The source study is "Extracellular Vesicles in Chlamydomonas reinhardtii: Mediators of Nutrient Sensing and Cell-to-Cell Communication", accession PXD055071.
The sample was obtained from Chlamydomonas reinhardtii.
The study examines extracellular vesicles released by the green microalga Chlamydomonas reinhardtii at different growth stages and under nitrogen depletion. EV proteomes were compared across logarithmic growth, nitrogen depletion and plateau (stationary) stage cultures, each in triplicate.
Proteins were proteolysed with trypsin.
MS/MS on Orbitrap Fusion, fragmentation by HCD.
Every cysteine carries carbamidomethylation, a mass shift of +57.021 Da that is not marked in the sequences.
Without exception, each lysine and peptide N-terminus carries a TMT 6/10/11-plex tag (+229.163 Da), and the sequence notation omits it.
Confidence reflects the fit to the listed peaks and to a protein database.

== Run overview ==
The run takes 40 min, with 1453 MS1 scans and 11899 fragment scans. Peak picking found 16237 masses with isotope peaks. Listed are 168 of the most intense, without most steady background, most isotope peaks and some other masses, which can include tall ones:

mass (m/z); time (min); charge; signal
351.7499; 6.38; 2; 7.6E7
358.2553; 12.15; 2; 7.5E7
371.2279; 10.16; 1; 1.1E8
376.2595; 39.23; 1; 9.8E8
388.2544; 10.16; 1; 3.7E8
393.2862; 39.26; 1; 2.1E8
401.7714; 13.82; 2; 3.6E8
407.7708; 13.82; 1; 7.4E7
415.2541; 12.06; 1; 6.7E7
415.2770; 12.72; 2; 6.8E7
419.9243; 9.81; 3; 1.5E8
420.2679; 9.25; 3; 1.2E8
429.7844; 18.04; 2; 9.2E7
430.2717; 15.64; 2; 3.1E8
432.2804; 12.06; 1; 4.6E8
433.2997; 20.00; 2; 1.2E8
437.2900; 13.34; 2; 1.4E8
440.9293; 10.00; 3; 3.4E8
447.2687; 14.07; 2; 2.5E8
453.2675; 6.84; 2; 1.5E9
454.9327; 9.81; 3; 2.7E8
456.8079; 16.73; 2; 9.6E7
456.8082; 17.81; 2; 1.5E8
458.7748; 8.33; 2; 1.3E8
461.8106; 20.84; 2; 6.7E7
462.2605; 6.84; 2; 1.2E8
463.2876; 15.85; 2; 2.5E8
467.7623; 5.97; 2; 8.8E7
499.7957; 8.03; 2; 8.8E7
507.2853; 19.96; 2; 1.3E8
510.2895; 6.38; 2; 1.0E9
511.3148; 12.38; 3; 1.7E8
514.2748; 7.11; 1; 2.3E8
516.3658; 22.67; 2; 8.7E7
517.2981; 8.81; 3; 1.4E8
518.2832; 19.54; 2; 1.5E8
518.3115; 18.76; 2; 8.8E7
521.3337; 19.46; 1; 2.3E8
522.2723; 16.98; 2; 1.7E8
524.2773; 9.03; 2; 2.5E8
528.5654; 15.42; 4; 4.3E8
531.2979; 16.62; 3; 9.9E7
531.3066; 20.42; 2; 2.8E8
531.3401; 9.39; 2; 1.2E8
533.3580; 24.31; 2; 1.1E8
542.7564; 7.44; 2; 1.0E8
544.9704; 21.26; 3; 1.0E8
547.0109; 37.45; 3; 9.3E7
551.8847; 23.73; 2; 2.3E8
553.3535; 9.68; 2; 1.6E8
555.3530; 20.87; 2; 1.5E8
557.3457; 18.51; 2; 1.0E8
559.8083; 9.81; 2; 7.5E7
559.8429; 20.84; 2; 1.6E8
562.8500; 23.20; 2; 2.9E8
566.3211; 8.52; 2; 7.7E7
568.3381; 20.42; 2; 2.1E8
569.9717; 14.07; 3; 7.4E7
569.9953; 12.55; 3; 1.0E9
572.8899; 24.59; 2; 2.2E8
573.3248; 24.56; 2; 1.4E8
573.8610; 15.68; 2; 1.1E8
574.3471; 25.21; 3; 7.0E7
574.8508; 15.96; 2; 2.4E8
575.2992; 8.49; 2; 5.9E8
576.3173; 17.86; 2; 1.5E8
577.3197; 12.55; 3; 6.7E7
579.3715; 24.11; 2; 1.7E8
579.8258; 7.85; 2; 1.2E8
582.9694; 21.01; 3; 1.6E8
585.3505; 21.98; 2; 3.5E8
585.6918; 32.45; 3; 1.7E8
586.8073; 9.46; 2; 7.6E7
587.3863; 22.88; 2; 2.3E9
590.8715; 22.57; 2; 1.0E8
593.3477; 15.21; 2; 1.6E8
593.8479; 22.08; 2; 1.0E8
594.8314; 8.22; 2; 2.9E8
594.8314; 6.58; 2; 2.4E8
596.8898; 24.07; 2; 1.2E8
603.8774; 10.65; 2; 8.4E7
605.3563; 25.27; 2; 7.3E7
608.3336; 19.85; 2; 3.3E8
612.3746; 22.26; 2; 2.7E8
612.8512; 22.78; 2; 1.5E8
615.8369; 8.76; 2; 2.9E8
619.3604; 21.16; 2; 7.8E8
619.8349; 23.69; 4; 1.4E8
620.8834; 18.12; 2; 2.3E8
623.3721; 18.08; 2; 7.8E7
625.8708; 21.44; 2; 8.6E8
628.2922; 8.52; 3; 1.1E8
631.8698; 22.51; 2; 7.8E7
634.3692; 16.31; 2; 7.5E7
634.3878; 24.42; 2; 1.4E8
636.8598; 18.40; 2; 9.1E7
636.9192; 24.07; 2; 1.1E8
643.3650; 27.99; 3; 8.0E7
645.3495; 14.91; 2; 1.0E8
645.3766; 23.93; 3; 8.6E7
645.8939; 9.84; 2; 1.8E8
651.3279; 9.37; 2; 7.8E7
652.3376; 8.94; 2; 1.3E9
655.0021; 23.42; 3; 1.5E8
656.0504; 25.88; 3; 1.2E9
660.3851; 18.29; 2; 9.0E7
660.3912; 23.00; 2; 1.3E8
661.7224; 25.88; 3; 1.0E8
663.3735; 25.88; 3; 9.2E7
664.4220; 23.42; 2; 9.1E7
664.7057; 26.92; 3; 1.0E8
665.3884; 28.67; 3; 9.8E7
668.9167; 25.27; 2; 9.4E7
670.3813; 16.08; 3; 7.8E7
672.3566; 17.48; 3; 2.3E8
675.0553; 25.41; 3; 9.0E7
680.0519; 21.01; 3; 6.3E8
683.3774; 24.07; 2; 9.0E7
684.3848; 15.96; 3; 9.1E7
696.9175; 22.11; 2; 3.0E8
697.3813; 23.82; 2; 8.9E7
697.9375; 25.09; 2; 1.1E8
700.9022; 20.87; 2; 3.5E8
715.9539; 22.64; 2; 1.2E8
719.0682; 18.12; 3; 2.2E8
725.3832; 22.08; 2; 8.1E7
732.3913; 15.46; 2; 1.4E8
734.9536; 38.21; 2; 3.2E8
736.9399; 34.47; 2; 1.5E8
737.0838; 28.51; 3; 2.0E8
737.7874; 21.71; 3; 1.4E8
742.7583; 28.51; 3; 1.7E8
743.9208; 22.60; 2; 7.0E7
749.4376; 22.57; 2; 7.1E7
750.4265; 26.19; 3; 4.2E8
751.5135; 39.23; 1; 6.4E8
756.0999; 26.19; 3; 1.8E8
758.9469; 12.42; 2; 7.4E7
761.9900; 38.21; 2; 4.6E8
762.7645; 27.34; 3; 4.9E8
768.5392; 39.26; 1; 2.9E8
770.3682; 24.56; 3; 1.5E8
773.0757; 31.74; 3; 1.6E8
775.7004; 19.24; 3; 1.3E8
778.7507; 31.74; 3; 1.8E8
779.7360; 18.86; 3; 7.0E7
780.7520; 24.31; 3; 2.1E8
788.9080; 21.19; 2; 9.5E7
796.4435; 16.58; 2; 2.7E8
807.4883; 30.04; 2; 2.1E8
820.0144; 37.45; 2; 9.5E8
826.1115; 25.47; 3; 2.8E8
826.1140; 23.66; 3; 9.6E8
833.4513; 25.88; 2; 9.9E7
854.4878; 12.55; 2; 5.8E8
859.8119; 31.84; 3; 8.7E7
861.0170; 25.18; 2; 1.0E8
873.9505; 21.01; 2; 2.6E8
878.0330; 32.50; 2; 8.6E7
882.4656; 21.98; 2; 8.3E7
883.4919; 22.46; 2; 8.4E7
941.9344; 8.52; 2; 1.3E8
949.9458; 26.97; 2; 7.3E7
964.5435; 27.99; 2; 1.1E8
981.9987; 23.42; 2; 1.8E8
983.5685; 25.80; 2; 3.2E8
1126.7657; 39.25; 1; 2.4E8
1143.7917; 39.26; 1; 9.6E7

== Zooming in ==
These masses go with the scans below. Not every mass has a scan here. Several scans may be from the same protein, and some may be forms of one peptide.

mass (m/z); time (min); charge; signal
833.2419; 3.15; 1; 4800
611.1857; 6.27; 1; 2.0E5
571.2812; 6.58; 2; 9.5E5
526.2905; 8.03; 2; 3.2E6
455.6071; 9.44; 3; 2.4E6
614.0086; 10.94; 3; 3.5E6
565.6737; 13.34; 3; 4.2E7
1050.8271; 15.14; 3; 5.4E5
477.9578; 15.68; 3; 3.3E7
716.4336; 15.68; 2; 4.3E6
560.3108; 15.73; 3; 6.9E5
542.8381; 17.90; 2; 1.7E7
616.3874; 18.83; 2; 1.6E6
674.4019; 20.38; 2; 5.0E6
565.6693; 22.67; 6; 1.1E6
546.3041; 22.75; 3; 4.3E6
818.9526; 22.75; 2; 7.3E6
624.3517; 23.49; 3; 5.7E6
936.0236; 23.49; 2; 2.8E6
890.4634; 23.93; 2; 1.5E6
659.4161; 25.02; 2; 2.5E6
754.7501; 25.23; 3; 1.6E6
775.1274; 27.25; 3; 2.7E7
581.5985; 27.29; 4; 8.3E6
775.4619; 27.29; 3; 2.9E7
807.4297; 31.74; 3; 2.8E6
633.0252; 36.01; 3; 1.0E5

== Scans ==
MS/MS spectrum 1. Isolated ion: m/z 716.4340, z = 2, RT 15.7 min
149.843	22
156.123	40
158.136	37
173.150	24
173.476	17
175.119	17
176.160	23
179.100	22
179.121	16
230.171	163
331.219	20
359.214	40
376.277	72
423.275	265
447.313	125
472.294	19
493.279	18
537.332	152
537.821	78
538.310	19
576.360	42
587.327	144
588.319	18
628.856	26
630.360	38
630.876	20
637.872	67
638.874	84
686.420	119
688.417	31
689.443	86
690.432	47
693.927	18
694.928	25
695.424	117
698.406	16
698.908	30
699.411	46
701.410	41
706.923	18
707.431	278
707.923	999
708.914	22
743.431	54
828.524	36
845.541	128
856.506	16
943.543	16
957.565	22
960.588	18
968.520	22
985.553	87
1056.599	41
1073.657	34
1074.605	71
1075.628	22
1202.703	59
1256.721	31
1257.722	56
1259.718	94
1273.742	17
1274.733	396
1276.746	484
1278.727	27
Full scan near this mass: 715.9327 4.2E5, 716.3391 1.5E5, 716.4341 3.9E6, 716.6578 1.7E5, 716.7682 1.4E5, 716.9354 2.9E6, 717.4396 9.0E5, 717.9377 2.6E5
Labelled peaks:
* 230.171 = intact tag
* 331.219 = a1
* 359.214 = b1
* 376.277 = y1
* 423.275 = y5^2+
* 447.313 = y2
* 472.294 = b2
* 493.279 = b6^2+
* 537.332 = y7^2+
* 576.360 = y3
* 587.327 = b3
* 689.443 = y4
* 707.431 = parent-18^2+
* 707.923 = parent-17^2+
* 743.431 = b4
* 828.524 = y5-17
* 845.541 = y5
* 856.506 = b5
* 943.543 = y6-17
* 957.565 = a6
* 968.520 = b6-17
* 985.553 = b6
* 1056.599 = b7
* 1073.657 = y7
Sequences that fit: {"ELDRLEAK": "99%"}
Protein: Uncharacterized protein (CHLRE_06g299100v5, A0A2K3DR00)

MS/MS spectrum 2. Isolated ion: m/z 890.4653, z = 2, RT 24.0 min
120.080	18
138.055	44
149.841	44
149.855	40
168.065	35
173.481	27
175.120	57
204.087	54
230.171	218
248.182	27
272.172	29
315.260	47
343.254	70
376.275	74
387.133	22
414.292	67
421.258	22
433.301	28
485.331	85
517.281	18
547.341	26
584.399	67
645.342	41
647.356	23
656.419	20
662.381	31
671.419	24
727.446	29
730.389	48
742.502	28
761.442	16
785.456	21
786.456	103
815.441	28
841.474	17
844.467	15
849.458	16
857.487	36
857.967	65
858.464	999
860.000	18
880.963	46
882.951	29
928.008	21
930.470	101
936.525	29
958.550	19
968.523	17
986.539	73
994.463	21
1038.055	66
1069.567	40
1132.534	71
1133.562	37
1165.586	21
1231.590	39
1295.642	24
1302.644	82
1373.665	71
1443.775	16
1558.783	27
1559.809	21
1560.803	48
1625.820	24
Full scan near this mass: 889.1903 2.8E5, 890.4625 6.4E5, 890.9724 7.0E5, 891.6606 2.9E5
Labelled peaks:
* 120.080 = imm. F
* 175.120 = y1
* 230.171 = intact tag
* 315.260 = a1
* 343.254 = b1
* 414.292 = b2
* 421.258 = y3
* 485.331 = b3
* 584.399 = b4
* 647.356 = y5
* 671.419 = b5
* 730.389 = y6-64
* 786.456 = b6
* 857.487 = b7
* 858.464 = parent-64^2+
* 930.470 = y8-64
* 968.523 = b8-18
* 986.539 = b8
* 994.463 = y8
* 1069.567 = b9-64
* 1132.534 = y10-64
* 1133.562 = b9
* 1231.590 = y11-64
* 1373.665 = y13-64
Sequences that fit: {"LAAVSDAEM[+15.9949]PEVFR": "99%"}
Protein: Ion transport domain-containing protein (CHLRE_09g390578v5, A0A2K3DE40)

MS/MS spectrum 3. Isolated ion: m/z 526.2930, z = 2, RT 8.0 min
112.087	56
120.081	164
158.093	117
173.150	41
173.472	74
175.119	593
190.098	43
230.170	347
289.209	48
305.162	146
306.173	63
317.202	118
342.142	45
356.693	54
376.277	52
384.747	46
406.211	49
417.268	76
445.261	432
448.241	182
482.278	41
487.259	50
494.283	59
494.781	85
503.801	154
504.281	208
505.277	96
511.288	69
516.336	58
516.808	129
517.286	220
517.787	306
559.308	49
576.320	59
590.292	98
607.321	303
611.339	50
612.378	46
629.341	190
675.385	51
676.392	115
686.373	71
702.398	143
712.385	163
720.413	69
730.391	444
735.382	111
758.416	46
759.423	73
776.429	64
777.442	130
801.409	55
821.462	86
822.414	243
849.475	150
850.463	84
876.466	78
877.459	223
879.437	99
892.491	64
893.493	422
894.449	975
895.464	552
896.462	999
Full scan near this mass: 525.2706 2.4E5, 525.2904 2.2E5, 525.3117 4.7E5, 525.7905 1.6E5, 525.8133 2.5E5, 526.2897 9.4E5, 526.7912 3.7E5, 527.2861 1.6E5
Labelled peaks:
* 112.087 = imm. R-17
* 120.081 = imm. F
* 158.093 = y1-17
* 175.119 = y1
* 230.170 = intact tag
* 289.209 = a1
* 305.162 = y2-17
* 317.202 = b1
* 406.211 = y3-17
* 417.268 = a2
* 445.261 = b2
* 517.286 = parent-18^2+
* 590.292 = y5-17
* 607.321 = y5
* 611.339 = b4-18
* 629.341 = b4
* 702.398 = a5
* 712.385 = b5-18
* 730.391 = b5
* 735.382 = y6
* 877.459 = b6
Sequences that fit: {"SQPSTFR": "98%"}
Protein: Nucleotide-diphospho-sugar transferase domain-containing protein (CHLRE_05g244400v5, A0A2K3DS87)

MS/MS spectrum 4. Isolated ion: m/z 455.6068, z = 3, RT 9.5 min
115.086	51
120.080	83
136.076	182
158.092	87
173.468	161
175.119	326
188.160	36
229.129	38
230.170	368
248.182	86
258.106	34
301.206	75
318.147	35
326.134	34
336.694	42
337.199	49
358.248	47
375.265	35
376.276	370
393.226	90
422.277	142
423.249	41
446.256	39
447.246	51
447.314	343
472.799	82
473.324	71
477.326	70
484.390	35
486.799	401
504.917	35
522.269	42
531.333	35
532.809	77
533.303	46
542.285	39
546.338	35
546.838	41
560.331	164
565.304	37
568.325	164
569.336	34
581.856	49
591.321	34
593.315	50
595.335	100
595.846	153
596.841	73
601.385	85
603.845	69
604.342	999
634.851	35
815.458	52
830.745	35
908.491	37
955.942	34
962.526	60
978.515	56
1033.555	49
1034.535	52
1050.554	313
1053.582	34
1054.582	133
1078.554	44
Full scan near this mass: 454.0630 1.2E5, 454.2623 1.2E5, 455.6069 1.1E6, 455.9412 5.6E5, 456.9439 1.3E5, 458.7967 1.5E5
Labelled peaks:
* 120.080 = imm. F
* 158.092 = y1-17
* 175.119 = y1
* 229.129 = y2-17
* 230.170 = intact tag
* 301.206 = b1
* 358.248 = b3^2+
* 393.226 = y3
* 422.277 = b4^2+
* 486.799 = b5^2+
* 522.269 = y4
* 532.809 = y7^2+
* 560.331 = b6^2+
* 595.846 = b7^2+
Sequences that fit: {"AGKQEFAR": "98%"}
Protein: IST1-like protein (CHLRE_10g435400v5, A0A2K3DA55)

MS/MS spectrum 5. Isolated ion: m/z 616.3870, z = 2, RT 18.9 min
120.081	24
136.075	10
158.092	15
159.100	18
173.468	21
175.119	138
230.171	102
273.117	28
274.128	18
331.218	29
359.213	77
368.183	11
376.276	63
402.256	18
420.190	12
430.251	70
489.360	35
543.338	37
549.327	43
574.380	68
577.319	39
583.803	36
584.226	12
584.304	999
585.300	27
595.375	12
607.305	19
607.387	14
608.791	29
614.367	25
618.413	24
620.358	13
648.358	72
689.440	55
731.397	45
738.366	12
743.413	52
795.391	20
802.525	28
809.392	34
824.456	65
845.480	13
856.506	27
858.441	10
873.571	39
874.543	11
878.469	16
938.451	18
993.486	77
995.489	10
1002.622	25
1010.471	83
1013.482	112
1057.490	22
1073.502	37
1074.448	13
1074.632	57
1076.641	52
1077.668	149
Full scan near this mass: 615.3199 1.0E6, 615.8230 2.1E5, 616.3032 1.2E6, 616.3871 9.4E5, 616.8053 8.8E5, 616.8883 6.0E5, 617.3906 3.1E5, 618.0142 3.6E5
Labelled peaks:
* 230.171 = intact tag
* 331.218 = a1
* 359.213 = b1
* 376.276 = y1
* 402.256 = a2
* 430.251 = b2
* 489.360 = y2
* 543.338 = b3
* 607.387 = parent-18^2+
* 614.367 = b4
* 689.440 = y4
* 743.413 = b5
* 802.525 = y5
* 856.506 = b6
* 873.571 = y6
Sequences that fit: {"EAIAEIK": "99%"}
Protein: ATP-grasp domain-containing protein (CHLRE_13g582800v5, A0A2K3D0I5)

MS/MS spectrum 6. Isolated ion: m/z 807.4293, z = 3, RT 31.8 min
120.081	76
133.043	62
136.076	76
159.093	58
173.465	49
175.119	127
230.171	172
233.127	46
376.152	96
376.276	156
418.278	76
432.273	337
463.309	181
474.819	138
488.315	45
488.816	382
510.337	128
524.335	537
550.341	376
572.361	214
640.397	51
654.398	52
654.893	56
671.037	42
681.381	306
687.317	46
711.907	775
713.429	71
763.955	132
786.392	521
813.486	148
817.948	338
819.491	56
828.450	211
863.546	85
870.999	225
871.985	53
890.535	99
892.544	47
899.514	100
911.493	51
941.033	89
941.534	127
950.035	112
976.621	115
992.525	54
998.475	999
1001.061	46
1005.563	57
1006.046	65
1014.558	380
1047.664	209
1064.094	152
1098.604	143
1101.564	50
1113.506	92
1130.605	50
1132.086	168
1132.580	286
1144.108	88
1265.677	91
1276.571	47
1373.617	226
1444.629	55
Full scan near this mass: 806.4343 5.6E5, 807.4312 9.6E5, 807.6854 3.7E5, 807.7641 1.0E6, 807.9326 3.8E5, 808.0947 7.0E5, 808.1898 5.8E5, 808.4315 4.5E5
Labelled peaks:
* 120.081 = imm. F
* 136.076 = imm. Y
* 159.093 = imm. W
* 175.119 = y1
* 230.171 = intact tag
* 376.152 = internal PYD
* 432.273 = b3^2+
* 488.816 = b4^2+
* 524.335 = b5^2+
* 654.398 = b7^2+
* 654.893 = b7^2+ isotope
* 687.317 = y10^2+
* 711.907 = b8^2+
* 786.392 = y5
* 817.948 = b10^2+
* 863.546 = b3
* 976.621 = b4
* 992.525 = b12^2+
* 998.475 = y7
* 1047.664 = b5
* 1113.506 = y8
* 1276.571 = y9
* 1373.617 = y10
Sequences that fit: {"FKELAPYDPDWYYVR": "99%"}
Protein: Small ribosomal subunit protein eS19 (CHLRE_02g106600v5, A8I403)

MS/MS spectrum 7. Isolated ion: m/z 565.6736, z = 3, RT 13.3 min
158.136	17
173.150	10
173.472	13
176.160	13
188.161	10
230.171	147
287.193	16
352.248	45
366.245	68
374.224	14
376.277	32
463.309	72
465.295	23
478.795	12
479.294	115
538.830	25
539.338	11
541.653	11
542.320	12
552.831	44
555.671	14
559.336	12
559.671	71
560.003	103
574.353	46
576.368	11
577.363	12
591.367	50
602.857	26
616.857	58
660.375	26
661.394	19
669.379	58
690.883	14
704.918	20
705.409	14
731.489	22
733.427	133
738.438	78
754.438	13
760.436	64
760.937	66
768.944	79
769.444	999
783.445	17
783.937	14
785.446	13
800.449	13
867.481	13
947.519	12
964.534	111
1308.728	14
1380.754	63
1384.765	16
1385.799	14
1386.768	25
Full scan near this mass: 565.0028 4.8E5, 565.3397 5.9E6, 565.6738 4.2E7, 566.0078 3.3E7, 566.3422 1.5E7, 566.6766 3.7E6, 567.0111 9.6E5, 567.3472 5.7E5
Labelled peaks:
* 230.171 = intact tag
* 287.193 = b1
* 366.245 = b3^2+
* 374.224 = b2
* 376.277 = y1
* 463.309 = y2
* 479.294 = b5^2+
* 552.831 = b6^2+
* 559.671 = parent-18^3+
* 560.003 = parent-17^3+
* 591.367 = y3
* 616.857 = b7^2+
* 660.375 = b8^2+
* 661.394 = y7^2+
* 704.918 = y8^2+
* 731.489 = b3
* 738.438 = y4
* 867.481 = y5
* 964.534 = y6
Sequences that fit: {"GSKPEFQSK": "99%"}
Protein: Small ribosomal subunit protein eS19 (CHLRE_02g106600v5, A8I403)

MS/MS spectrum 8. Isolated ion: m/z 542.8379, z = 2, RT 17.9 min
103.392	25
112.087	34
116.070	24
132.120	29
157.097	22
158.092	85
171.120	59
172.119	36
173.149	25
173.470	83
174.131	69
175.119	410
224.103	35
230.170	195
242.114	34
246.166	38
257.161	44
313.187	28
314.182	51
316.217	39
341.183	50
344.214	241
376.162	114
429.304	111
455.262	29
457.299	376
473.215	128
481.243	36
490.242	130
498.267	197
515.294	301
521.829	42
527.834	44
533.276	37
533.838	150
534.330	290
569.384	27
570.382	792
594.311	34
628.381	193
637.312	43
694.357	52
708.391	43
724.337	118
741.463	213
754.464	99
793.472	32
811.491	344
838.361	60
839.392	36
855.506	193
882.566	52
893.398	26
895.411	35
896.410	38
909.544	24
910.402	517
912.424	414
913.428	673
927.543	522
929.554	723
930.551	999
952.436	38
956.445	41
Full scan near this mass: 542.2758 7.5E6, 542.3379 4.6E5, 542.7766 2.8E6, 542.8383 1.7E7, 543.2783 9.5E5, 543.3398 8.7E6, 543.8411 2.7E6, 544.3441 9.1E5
Labelled peaks:
* 112.087 = imm. R-17
* 158.092 = y1-17
* 175.119 = y1
* 224.103 = internal PSG-18
* 230.170 = intact tag
* 242.114 = internal PSG
* 257.161 = y2-17
* 314.182 = y3-17
* 316.217 = a1
* 341.183 = internal PSGV
* 344.214 = b1
* 429.304 = a2
* 457.299 = b2
* 498.267 = y5-17
* 515.294 = y5
* 533.838 = parent-18^2+
* 534.330 = parent-17^2+
* 570.382 = b3
* 628.381 = y6
* 741.463 = y7
* 754.464 = b5
* 793.472 = b6-18
* 811.491 = b6
Sequences that fit: {"NLLPSGVR": "99%"}
Protein: Ion transport domain-containing protein (CHLRE_09g390578v5, A0A2K3DE40)

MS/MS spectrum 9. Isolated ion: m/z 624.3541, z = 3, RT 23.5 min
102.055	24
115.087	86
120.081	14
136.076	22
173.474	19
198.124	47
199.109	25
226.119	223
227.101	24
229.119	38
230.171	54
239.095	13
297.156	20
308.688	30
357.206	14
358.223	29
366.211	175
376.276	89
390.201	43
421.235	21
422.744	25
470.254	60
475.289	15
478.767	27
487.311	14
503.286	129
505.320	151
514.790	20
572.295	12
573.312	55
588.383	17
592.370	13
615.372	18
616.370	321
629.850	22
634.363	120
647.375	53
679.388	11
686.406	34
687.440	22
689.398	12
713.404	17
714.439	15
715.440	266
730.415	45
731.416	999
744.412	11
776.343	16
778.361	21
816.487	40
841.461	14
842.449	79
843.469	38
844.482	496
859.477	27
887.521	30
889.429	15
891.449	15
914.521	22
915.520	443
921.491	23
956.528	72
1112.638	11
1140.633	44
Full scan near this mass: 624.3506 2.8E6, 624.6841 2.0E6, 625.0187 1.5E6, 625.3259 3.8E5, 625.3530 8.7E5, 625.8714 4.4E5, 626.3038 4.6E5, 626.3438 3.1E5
Labelled peaks:
* 102.055 = imm. E
* 198.124 = internal PQ-28
* 226.119 = internal PQ
* 229.119 = internal VE
* 230.171 = intact tag
* 297.156 = internal APQ
* 357.206 = y4-18^2+
* 366.211 = y4^2+
* 376.276 = y1
* 390.201 = b1
* 421.235 = y5-18^2+
* 470.254 = y6-17^2+
* 475.289 = a2
* 478.767 = y6^2+
* 487.311 = y2-18
* 503.286 = b2
* 505.320 = y2
* 616.370 = b3
* 634.363 = y3
* 687.440 = a4
* 713.404 = y4-18
* 715.440 = b4
* 731.416 = y4
* 816.487 = a5
* 841.461 = y5-18
* 842.449 = y5-17
* 844.482 = b5
* 859.477 = y5
* 887.521 = a6
* 915.520 = b6
* 956.528 = y6
* 1112.638 = a8
* 1140.633 = b8
Sequences that fit: {"CLLVEAPQPEEK": "90%"}
Protein: IST1-like protein (CHLRE_10g435400v5, A0A2K3DA55)

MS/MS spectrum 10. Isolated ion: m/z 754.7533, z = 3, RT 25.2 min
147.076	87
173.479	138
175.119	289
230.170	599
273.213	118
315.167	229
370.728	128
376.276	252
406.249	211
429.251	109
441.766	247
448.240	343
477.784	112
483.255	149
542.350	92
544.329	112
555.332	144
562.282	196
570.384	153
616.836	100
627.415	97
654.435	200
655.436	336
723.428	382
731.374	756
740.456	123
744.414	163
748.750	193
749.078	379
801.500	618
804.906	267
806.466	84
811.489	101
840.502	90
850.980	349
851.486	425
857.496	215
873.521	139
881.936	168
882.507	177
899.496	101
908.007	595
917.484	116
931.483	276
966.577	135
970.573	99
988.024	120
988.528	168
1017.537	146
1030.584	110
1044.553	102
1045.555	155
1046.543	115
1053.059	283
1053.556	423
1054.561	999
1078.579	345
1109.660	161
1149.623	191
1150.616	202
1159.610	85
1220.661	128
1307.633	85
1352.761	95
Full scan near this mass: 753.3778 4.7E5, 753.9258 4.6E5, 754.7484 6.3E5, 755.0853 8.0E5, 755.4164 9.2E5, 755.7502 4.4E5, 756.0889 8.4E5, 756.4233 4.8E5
Labelled peaks:
* 175.119 = y1
* 230.170 = intact tag
* 448.240 = b1
* 542.350 = internal PSK
* 562.282 = b2
* 616.836 = b6^2+
* 654.435 = y6
* 731.374 = b8^2+
* 748.750 = parent-18^3+
* 749.078 = parent-17^3+
* 801.500 = y7
* 804.906 = b9^2+
* 850.980 = y13^2+
* 851.486 = y13^2+ isotope
* 881.936 = b11^2+
* 899.496 = y8-17
* 908.007 = y14^2+
* 931.483 = b12^2+
* 988.024 = b13^2+
* 988.528 = b13^2+ isotope
* 1030.584 = y9
* 1044.553 = b14^2+
* 1159.610 = y10
Sequences that fit: {"W[+31.9898]NPSKENDFPGVILR": "90%"}
Protein: Oxygen-evolving enhancer protein 2, chloroplastic (PSBP, P11471)

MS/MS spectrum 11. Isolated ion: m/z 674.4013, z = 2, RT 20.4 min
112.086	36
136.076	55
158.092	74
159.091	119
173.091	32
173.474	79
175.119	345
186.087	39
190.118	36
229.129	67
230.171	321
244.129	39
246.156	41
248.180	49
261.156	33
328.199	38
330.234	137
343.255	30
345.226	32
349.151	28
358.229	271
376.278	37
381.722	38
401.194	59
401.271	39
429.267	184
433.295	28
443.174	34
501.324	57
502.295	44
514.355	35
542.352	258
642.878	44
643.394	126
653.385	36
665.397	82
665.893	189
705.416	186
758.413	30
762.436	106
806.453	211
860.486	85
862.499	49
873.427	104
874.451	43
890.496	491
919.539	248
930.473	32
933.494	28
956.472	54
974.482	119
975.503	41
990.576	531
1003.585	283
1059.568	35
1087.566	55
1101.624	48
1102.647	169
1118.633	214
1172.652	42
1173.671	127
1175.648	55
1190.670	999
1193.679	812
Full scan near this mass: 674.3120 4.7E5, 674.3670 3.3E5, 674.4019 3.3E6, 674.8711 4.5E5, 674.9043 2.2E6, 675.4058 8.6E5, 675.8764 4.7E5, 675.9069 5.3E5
Labelled peaks:
* 112.086 = imm. R-17
* 136.076 = imm. Y
* 158.092 = y1-17
* 175.119 = y1
* 186.087 = internal GQ
* 229.129 = y2-17
* 230.171 = intact tag
* 246.156 = y2
* 328.199 = y3-17
* 330.234 = a1
* 345.226 = y3
* 349.151 = internal YGQ
* 358.229 = b1
* 401.271 = a2
* 429.267 = b2
* 514.355 = a3
* 542.352 = b3
* 643.394 = y6
* 665.397 = parent-18^2+
* 665.893 = parent-17^2+
* 705.416 = b4
* 762.436 = b5
* 806.453 = y7
* 862.499 = a6
* 890.496 = b6
* 919.539 = y8
* 990.576 = y9
* 1003.585 = b7
* 1102.647 = b8
Sequences that fit: {"QALYGQLVAR": "99%"}
Protein: Aspartate aminotransferase (CHLRE_09g387726v5, A8J129)

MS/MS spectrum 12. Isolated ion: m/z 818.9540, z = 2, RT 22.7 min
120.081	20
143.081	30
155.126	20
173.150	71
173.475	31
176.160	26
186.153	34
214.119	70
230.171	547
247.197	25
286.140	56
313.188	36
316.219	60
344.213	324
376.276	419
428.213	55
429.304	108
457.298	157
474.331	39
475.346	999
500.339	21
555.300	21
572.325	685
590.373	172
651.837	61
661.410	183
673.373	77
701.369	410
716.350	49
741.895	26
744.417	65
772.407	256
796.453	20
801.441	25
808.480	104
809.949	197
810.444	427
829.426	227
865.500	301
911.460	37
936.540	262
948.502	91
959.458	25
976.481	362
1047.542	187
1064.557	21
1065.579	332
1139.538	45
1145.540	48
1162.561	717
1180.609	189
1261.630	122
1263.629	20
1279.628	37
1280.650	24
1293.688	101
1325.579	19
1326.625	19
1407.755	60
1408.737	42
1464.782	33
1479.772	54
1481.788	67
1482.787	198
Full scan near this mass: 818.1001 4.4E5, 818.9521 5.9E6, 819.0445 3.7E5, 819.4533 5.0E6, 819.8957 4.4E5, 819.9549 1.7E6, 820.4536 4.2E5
Labelled peaks:
* 120.081 = imm. F
* 230.171 = intact tag
* 286.140 = internal ADV
* 316.219 = a1
* 344.213 = b1
* 376.276 = y1
* 429.304 = a2
* 457.298 = b2
* 475.346 = y2
* 555.300 = b3-17
* 572.325 = b3
* 590.373 = y3
* 661.410 = y4
* 673.373 = a4
* 701.369 = b4
* 772.407 = b5
* 808.480 = y5
* 809.949 = parent-18^2+
* 810.444 = parent-17^2+
* 829.426 = b6
* 865.500 = y6
* 936.540 = y7
* 1047.542 = b8
* 1065.579 = y8
* 1145.540 = b9-17
* 1162.561 = b9
* 1180.609 = y9
* 1261.630 = b10
* 1293.688 = y10
Sequences that fit: {"NLDEAGFADVK": "99%"}
Protein: WW domain-containing protein (CHLRE_10g421950v5, A0A2K3D995)

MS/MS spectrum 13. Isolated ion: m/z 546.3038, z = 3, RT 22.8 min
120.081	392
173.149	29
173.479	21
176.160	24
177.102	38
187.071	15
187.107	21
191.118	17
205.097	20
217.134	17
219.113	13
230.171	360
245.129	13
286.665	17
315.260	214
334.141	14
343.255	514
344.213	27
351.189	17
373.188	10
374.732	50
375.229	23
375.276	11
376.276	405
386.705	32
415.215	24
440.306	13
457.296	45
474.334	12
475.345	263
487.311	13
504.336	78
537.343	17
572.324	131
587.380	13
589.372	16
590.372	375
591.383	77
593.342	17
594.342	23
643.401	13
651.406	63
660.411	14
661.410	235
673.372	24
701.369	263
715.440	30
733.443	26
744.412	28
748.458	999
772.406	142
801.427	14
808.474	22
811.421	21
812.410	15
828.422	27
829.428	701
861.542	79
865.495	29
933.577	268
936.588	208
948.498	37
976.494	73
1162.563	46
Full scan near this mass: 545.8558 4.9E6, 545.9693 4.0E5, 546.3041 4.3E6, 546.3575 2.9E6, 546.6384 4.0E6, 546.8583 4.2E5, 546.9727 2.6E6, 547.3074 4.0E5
The same neutral mass as scan 12, at another charge and at about the same time. Shared peaks include that scan's b6, b9, y1, y2, y3, y4, y5 and y6.
Labelled peaks:
* 120.081 = imm. F
* 177.102 = internal GF-28
* 187.071 = internal AD
* 191.118 = internal FA-28
* 205.097 = internal GF
* 219.113 = internal FA
* 230.171 = intact tag
* 334.141 = internal FAD
* 344.213 = b1
* 376.276 = y1
* 457.296 = b2
* 475.345 = y2
* 572.324 = b3
* 590.372 = y3
* 643.401 = y4-18
* 661.410 = y4
* 673.372 = a4
* 701.369 = b4
* 744.412 = a5
* 772.406 = b5
* 801.427 = a6
* 808.474 = y5
* 811.421 = b6-18
* 812.410 = b6-17
* 829.428 = b6
* 865.495 = y6
* 948.498 = a7
* 976.494 = b7
* 1162.563 = b9
Sequences that fit: {"NLDEAGFADVK": "99%"}
Protein: WW domain-containing protein (CHLRE_10g421950v5, A0A2K3D995)

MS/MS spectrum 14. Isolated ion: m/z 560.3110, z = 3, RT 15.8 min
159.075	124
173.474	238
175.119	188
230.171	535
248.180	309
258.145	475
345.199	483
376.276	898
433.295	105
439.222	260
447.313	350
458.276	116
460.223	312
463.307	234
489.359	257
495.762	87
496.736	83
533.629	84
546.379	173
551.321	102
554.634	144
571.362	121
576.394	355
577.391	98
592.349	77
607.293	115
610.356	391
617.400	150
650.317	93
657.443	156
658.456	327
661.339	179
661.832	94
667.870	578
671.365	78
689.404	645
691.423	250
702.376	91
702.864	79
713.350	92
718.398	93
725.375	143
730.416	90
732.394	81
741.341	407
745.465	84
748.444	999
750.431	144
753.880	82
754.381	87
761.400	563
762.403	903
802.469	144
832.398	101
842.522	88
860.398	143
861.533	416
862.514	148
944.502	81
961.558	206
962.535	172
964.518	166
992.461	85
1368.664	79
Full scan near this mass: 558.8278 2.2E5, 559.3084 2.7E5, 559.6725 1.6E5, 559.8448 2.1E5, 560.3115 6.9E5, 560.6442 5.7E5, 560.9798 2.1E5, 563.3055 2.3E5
Labelled peaks:
* 230.171 = intact tag
* 345.199 = b1
* 376.276 = y1
* 439.222 = b5^2+
* 460.223 = b2
* 463.307 = y2
* 495.762 = b6^2+
* 554.634 = parent-17^3+
* 592.349 = y3
* 607.293 = b3
* 610.356 = y8^2+
* 667.870 = y9^2+
* 689.404 = y4
* 860.398 = b5-17
Sequences that fit: {"N[+0.9840]DFNRLPESK": "99%"}
Protein: Ion transport domain-containing protein (CHLRE_09g390578v5, A0A2K3DE40)

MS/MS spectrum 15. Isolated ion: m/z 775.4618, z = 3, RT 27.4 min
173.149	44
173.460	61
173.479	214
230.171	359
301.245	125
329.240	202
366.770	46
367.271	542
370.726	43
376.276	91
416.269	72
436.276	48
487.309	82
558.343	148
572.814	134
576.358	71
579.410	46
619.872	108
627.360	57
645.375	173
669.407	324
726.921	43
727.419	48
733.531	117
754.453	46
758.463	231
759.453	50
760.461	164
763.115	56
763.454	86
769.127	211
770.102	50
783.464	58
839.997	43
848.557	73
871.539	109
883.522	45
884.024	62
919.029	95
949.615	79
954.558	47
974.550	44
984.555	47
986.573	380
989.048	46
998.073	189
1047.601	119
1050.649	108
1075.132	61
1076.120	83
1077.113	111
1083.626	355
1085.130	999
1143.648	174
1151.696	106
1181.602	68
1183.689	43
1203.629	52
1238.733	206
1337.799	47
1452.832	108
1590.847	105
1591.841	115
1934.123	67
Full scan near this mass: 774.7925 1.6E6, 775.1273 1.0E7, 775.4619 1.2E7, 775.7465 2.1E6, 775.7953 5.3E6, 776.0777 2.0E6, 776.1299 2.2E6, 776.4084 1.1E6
Labelled peaks:
* 230.171 = intact tag
* 301.245 = a1
* 329.240 = b1
* 367.271 = y2^2+
* 376.276 = y1
* 416.269 = b2
* 487.309 = b3
* 558.343 = b4
* 576.358 = y6^2+
* 619.872 = y7^2+
* 627.360 = b5-18
* 645.375 = b5
* 669.407 = y8^2+
* 726.921 = y9^2+
* 727.419 = y9^2+ isotope
* 733.531 = y2
* 758.463 = b6
* 769.127 = parent-18^3+
* 783.464 = y10^2+
* 839.997 = y11^2+
* 848.557 = y3
* 871.539 = b7
* 883.522 = y12^2+
* 884.024 = y12^2+ isotope
* 919.029 = y13^2+
* 949.615 = y4
* 954.558 = y14^2+
* 974.550 = b15^2+
* 986.573 = b8
* 989.048 = y15-18^2+
* 998.073 = y15^2+
* 1050.649 = y5
* 1151.696 = y6
* 1238.733 = y7
* 1337.799 = y8
* 1452.832 = y9
* 1590.847 = b14
* 1591.841 = b14 isotope
Sequences that fit: {"VSAASLLDVSTTTDKK with an M+1 precursor": "99%"}
Protein: Oxygen-evolving enhancer protein 2, chloroplastic (PSBP, P11471)

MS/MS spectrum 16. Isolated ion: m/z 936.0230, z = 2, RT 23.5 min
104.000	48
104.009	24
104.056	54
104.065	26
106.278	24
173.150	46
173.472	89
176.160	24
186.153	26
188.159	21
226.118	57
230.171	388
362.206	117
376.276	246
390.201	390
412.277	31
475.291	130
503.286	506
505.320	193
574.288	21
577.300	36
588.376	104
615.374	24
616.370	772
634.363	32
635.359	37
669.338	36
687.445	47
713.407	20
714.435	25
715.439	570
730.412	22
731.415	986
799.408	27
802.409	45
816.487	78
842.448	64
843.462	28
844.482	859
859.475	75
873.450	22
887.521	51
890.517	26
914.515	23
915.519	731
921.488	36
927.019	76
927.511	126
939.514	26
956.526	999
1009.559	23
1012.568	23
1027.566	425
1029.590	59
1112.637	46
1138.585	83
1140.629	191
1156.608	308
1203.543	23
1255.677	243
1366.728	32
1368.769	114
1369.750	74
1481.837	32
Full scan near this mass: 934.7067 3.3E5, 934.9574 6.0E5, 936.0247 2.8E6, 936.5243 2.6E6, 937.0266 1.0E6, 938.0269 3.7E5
Same neutral mass as scan 9, in a different charge state and at about the same time. Recurring here: that scan's b6, b8, y1, y2, y3, y4, y5 and y6.
Labelled peaks:
* 226.118 = internal PQ
* 230.171 = intact tag
* 362.206 = a1
* 376.276 = y1
* 390.201 = b1
* 475.291 = a2
* 503.286 = b2
* 505.320 = y2
* 588.376 = a3
* 616.370 = b3
* 634.363 = y3
* 687.445 = a4
* 713.407 = y4-18
* 715.439 = b4
* 731.415 = y4
* 816.487 = a5
* 842.448 = y5-17
* 844.482 = b5
* 859.475 = y5
* 887.521 = a6
* 915.519 = b6
* 927.019 = parent-18^2+
* 927.511 = parent-17^2+
* 956.526 = y6
* 1009.559 = y7-18
* 1012.568 = b7
* 1027.566 = y7
* 1112.637 = a8
* 1140.629 = b8
* 1156.608 = y8
* 1255.677 = y9
* 1366.728 = b10
* 1368.769 = y10
* 1481.837 = y11
Sequences that fit: {"CLLVEAPQPEEK": "99%"}
Protein: IST1-like protein (CHLRE_10g435400v5, A0A2K3DA55)

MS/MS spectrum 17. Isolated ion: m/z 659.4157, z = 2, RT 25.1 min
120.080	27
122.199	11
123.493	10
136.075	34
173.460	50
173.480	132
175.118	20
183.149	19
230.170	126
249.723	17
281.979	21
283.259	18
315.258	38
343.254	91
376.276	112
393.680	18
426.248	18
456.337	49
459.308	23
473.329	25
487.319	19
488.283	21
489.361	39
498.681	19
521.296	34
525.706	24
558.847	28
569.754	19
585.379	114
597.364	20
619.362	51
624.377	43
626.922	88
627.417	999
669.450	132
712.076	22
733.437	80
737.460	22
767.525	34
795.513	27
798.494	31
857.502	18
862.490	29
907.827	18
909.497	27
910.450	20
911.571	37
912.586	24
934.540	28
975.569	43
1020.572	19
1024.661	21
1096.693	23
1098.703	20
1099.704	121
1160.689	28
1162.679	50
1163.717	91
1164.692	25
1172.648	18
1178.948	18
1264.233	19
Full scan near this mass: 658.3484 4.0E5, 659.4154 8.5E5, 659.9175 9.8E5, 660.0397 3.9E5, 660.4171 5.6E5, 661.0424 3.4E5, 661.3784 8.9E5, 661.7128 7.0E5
Labelled peaks:
* 230.170 = intact tag
* 315.258 = a1
* 343.254 = b1
* 376.276 = y1
* 456.337 = b2
* 459.308 = y2-64
* 488.283 = y6^2+
* 585.379 = b3
* 619.362 = y3-17
* 627.417 = parent-64^2+
* 669.450 = y4-64
* 733.437 = y4
* 767.525 = a5
* 795.513 = b5
* 798.494 = y5-64
* 862.490 = y5
* 911.571 = y6-64
* 975.569 = y6
Sequences that fit: {"LLEPIM[+15.9949]K": "95%"}
Protein: Elongation factor G, chloroplastic (CHLRE_02g076250v5, A0A2K3E076)

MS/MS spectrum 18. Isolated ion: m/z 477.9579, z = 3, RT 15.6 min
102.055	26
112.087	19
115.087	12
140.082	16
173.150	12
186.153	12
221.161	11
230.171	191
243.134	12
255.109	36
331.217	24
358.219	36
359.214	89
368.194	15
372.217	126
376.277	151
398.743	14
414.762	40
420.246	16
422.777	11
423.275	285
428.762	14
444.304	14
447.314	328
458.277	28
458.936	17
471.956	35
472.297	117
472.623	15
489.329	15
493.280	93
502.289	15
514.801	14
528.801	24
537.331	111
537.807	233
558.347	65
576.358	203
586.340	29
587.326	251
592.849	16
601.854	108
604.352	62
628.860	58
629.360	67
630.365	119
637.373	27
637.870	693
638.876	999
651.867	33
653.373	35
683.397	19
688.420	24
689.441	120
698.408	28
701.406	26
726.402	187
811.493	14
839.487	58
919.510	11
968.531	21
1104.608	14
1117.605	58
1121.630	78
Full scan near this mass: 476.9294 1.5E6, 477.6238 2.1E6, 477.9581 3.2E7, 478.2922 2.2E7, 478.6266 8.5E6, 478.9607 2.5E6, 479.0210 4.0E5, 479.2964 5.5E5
The same neutral mass as scan 1, in a different charge state and at about the same time. The peaks in common include scan 1's b3, b6^2+, y1, y2, y3, y4, y5^2+ and y7^2+.
Labelled peaks:
* 102.055 = imm. E
* 112.087 = imm. R-17
* 230.171 = intact tag
* 243.134 = internal LE
* 331.217 = a1
* 359.214 = b1
* 372.217 = b4^2+
* 376.277 = y1
* 414.762 = y5-17^2+
* 420.246 = b5-17^2+
* 423.275 = y5^2+
* 428.762 = b5^2+
* 444.304 = a2
* 447.314 = y2
* 471.956 = parent-18^3+
* 472.297 = b2
* 493.280 = b6^2+
* 528.801 = b7^2+
* 537.331 = y7^2+
* 558.347 = y3-18
* 576.358 = y3
* 587.326 = b3
* 689.441 = y4
* 726.402 = b4-17
* 839.487 = b5-17
* 968.531 = b6-17
Sequences that fit: {"ELDRLEAK": "99%"}
Protein: Uncharacterized protein (CHLRE_06g299100v5, A0A2K3DR00)

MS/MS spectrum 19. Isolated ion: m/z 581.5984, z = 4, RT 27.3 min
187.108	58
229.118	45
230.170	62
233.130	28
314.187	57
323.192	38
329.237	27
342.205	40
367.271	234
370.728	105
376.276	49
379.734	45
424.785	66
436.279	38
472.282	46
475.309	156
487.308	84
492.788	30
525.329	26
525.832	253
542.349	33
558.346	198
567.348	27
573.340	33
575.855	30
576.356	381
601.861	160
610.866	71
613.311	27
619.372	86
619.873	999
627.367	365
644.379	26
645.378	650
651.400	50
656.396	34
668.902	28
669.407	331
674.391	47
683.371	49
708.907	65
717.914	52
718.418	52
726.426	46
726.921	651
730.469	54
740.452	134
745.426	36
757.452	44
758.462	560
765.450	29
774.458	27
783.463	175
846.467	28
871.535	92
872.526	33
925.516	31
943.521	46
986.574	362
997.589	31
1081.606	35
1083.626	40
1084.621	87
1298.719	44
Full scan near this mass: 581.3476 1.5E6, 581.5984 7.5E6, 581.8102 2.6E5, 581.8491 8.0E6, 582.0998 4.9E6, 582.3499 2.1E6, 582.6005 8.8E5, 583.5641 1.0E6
Labelled peaks:
* 187.108 = internal VS
* 229.118 = internal LD
* 230.170 = intact tag
* 329.237 = b1
* 342.205 = internal LLD
* 367.271 = y2^2+
* 376.276 = y1
* 424.785 = y3^2+
* 475.309 = y4^2+
* 487.308 = b3
* 525.832 = y5^2+
* 558.346 = b4
* 567.348 = y6-18^2+
* 576.356 = y6^2+
* 610.866 = y7-18^2+
* 619.873 = y7^2+
* 627.367 = b5-18
* 645.378 = b5
* 669.407 = y8^2+
* 717.914 = y9-18^2+
* 718.418 = y9-18^2+ isotope
* 726.921 = y9^2+
* 730.469 = a6
* 740.452 = b6-18
* 758.462 = b6
* 774.458 = y10-18^2+
* 783.463 = y10^2+
* 986.574 = b8
Sequences that fit: {"VSAASLLDVSTTTDKK": "99%"}
Protein: Oxygen-evolving enhancer protein 2, chloroplastic (PSBP, P11471)

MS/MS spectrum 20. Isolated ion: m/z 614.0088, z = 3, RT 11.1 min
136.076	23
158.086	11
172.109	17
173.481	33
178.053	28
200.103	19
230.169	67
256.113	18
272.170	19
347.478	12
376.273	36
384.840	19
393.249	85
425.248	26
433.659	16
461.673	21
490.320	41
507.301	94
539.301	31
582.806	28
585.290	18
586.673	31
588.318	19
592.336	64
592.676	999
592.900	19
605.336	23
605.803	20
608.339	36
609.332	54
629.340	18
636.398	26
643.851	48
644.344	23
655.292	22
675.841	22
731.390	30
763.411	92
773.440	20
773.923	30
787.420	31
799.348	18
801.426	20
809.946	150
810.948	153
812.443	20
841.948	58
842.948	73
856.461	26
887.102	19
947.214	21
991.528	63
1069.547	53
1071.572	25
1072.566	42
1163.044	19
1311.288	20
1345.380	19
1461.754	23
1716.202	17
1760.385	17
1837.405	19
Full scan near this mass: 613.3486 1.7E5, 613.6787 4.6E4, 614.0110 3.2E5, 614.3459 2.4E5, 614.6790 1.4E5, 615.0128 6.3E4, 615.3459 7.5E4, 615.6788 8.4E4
Labelled peaks:
* 230.169 = intact tag
* 376.273 = y1
* 425.248 = b3^2+
* 490.320 = y2
* 539.301 = b5^2+
* 588.318 = y3-17
* 592.676 = parent-64^3+
* 605.336 = y3
* 608.339 = parent-17^3+
* 609.332 = b7-18^2+
* 675.841 = b8^2+
* 763.411 = y5
* 991.528 = y7
Sequences that fit: {"M[+15.9949]KDLDGTDNK": "90%"}
Protein: phosphopyruvate hydratase (CHLRE_12g513200v5, A8JH98)

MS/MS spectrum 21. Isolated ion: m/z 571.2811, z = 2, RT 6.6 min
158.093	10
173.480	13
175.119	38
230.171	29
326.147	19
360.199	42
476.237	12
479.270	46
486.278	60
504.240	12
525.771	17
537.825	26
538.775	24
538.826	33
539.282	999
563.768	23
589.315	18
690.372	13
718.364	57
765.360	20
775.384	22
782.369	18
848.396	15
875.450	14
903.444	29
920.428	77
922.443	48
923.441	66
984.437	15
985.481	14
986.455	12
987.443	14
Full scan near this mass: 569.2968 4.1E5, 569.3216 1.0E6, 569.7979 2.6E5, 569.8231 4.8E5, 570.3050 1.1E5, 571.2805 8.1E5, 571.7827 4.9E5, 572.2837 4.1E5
Labelled peaks:
* 158.093 = y1-17
* 175.119 = y1
* 230.171 = intact tag
* 360.199 = y3
* 476.237 = b2-64
* 539.282 = parent-64^2+
* 718.364 = b4-64
* 765.360 = y6
* 775.384 = b5-64
* 782.369 = b4
* 903.444 = b6-64
Sequences that fit: {"M[+15.9949]M[+31.9898]LEGQR": "40%", "other": "60%"}
Protein: Uncharacterized protein (CHLRE_06g282200v5, A0A2K3DPR9), if the peptide is right

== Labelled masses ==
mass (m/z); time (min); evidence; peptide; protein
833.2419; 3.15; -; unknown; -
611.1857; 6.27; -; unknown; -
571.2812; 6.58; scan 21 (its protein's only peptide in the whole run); M[+15.9949]M[+31.9898]LEGQR (only a guess); Uncharacterized protein (A0A2K3DPR9), if the peptide is right (rests on one peptide)
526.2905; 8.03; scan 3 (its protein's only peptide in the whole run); SQPSTFR; Nucleotide-diphospho-sugar transferase domain-containing protein (A0A2K3DS87) (rests on one peptide)
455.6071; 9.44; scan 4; AGKQEFAR; IST1-like protein (A0A2K3DA55)
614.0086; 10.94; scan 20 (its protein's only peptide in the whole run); M[+15.9949]KDLDGTDNK; phosphopyruvate hydratase (A8JH98) (rests on one peptide)
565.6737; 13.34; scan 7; GSKPEFQSK; Small ribosomal subunit protein eS19 (A8I403)
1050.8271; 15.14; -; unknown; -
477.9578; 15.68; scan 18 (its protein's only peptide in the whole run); ELDRLEAK; Uncharacterized protein (A0A2K3DR00) (rests on one peptide)
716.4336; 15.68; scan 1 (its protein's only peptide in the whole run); ELDRLEAK; Uncharacterized protein (A0A2K3DR00) (rests on one peptide)
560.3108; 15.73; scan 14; N[+0.9840]DFNRLPESK; Ion transport domain-containing protein (A0A2K3DE40)
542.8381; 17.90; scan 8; NLLPSGVR; Ion transport domain-containing protein (A0A2K3DE40)
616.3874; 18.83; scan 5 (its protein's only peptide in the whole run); EAIAEIK; ATP-grasp domain-containing protein (A0A2K3D0I5) (rests on one peptide)
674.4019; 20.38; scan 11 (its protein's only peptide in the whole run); QALYGQLVAR; Aspartate aminotransferase (A8J129) (rests on one peptide)
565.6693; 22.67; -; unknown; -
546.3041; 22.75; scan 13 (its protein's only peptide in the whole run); NLDEAGFADVK; WW domain-containing protein (A0A2K3D995) (rests on one peptide)
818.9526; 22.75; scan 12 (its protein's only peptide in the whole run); NLDEAGFADVK; WW domain-containing protein (A0A2K3D995) (rests on one peptide)
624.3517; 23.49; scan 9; CLLVEAPQPEEK; IST1-like protein (A0A2K3DA55)
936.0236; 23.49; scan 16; CLLVEAPQPEEK; IST1-like protein (A0A2K3DA55)
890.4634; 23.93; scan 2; LAAVSDAEM[+15.9949]PEVFR; Ion transport domain-containing protein (A0A2K3DE40)
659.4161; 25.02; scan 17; LLEPIM[+15.9949]K; Elongation factor G, chloroplastic (A0A2K3E076)
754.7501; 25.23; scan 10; W[+31.9898]NPSKENDFPGVILR; PSBP
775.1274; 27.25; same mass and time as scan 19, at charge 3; VSAASLLDVSTTTDKK; PSBP
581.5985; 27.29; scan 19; VSAASLLDVSTTTDKK; PSBP
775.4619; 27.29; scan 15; VSAASLLDVSTTTDKK with an M+1 precursor; PSBP
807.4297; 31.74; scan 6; FKELAPYDPDWYYVR; Small ribosomal subunit protein eS19 (A8I403)
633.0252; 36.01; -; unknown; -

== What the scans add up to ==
- Scans 2, 8 and 14: 3 peptides of Ion transport domain-containing protein (CHLRE_09g390578v5, A0A2K3DE40). These scans cover residues 88-101, 149-158 and 858-865 of its 1404 residues.
- Scans 4, 9 and 16: 2 peptides of IST1-like protein (CHLRE_10g435400v5, A0A2K3DA55). These scans cover residues 46-53 and 153-164 of its 454 residues.
- Scans 6 and 7: 2 peptides of Small ribosomal subunit protein eS19 (CHLRE_02g106600v5, A8I403). These scans cover residues 45-59 and 90-98 of its 150 residues.
- Scans 10, 15 and 19: 2 peptides of Oxygen-evolving enhancer protein 2, chloroplastic (PSBP, P11471). These scans cover residues 91-105 and 165-180 of its 245 residues.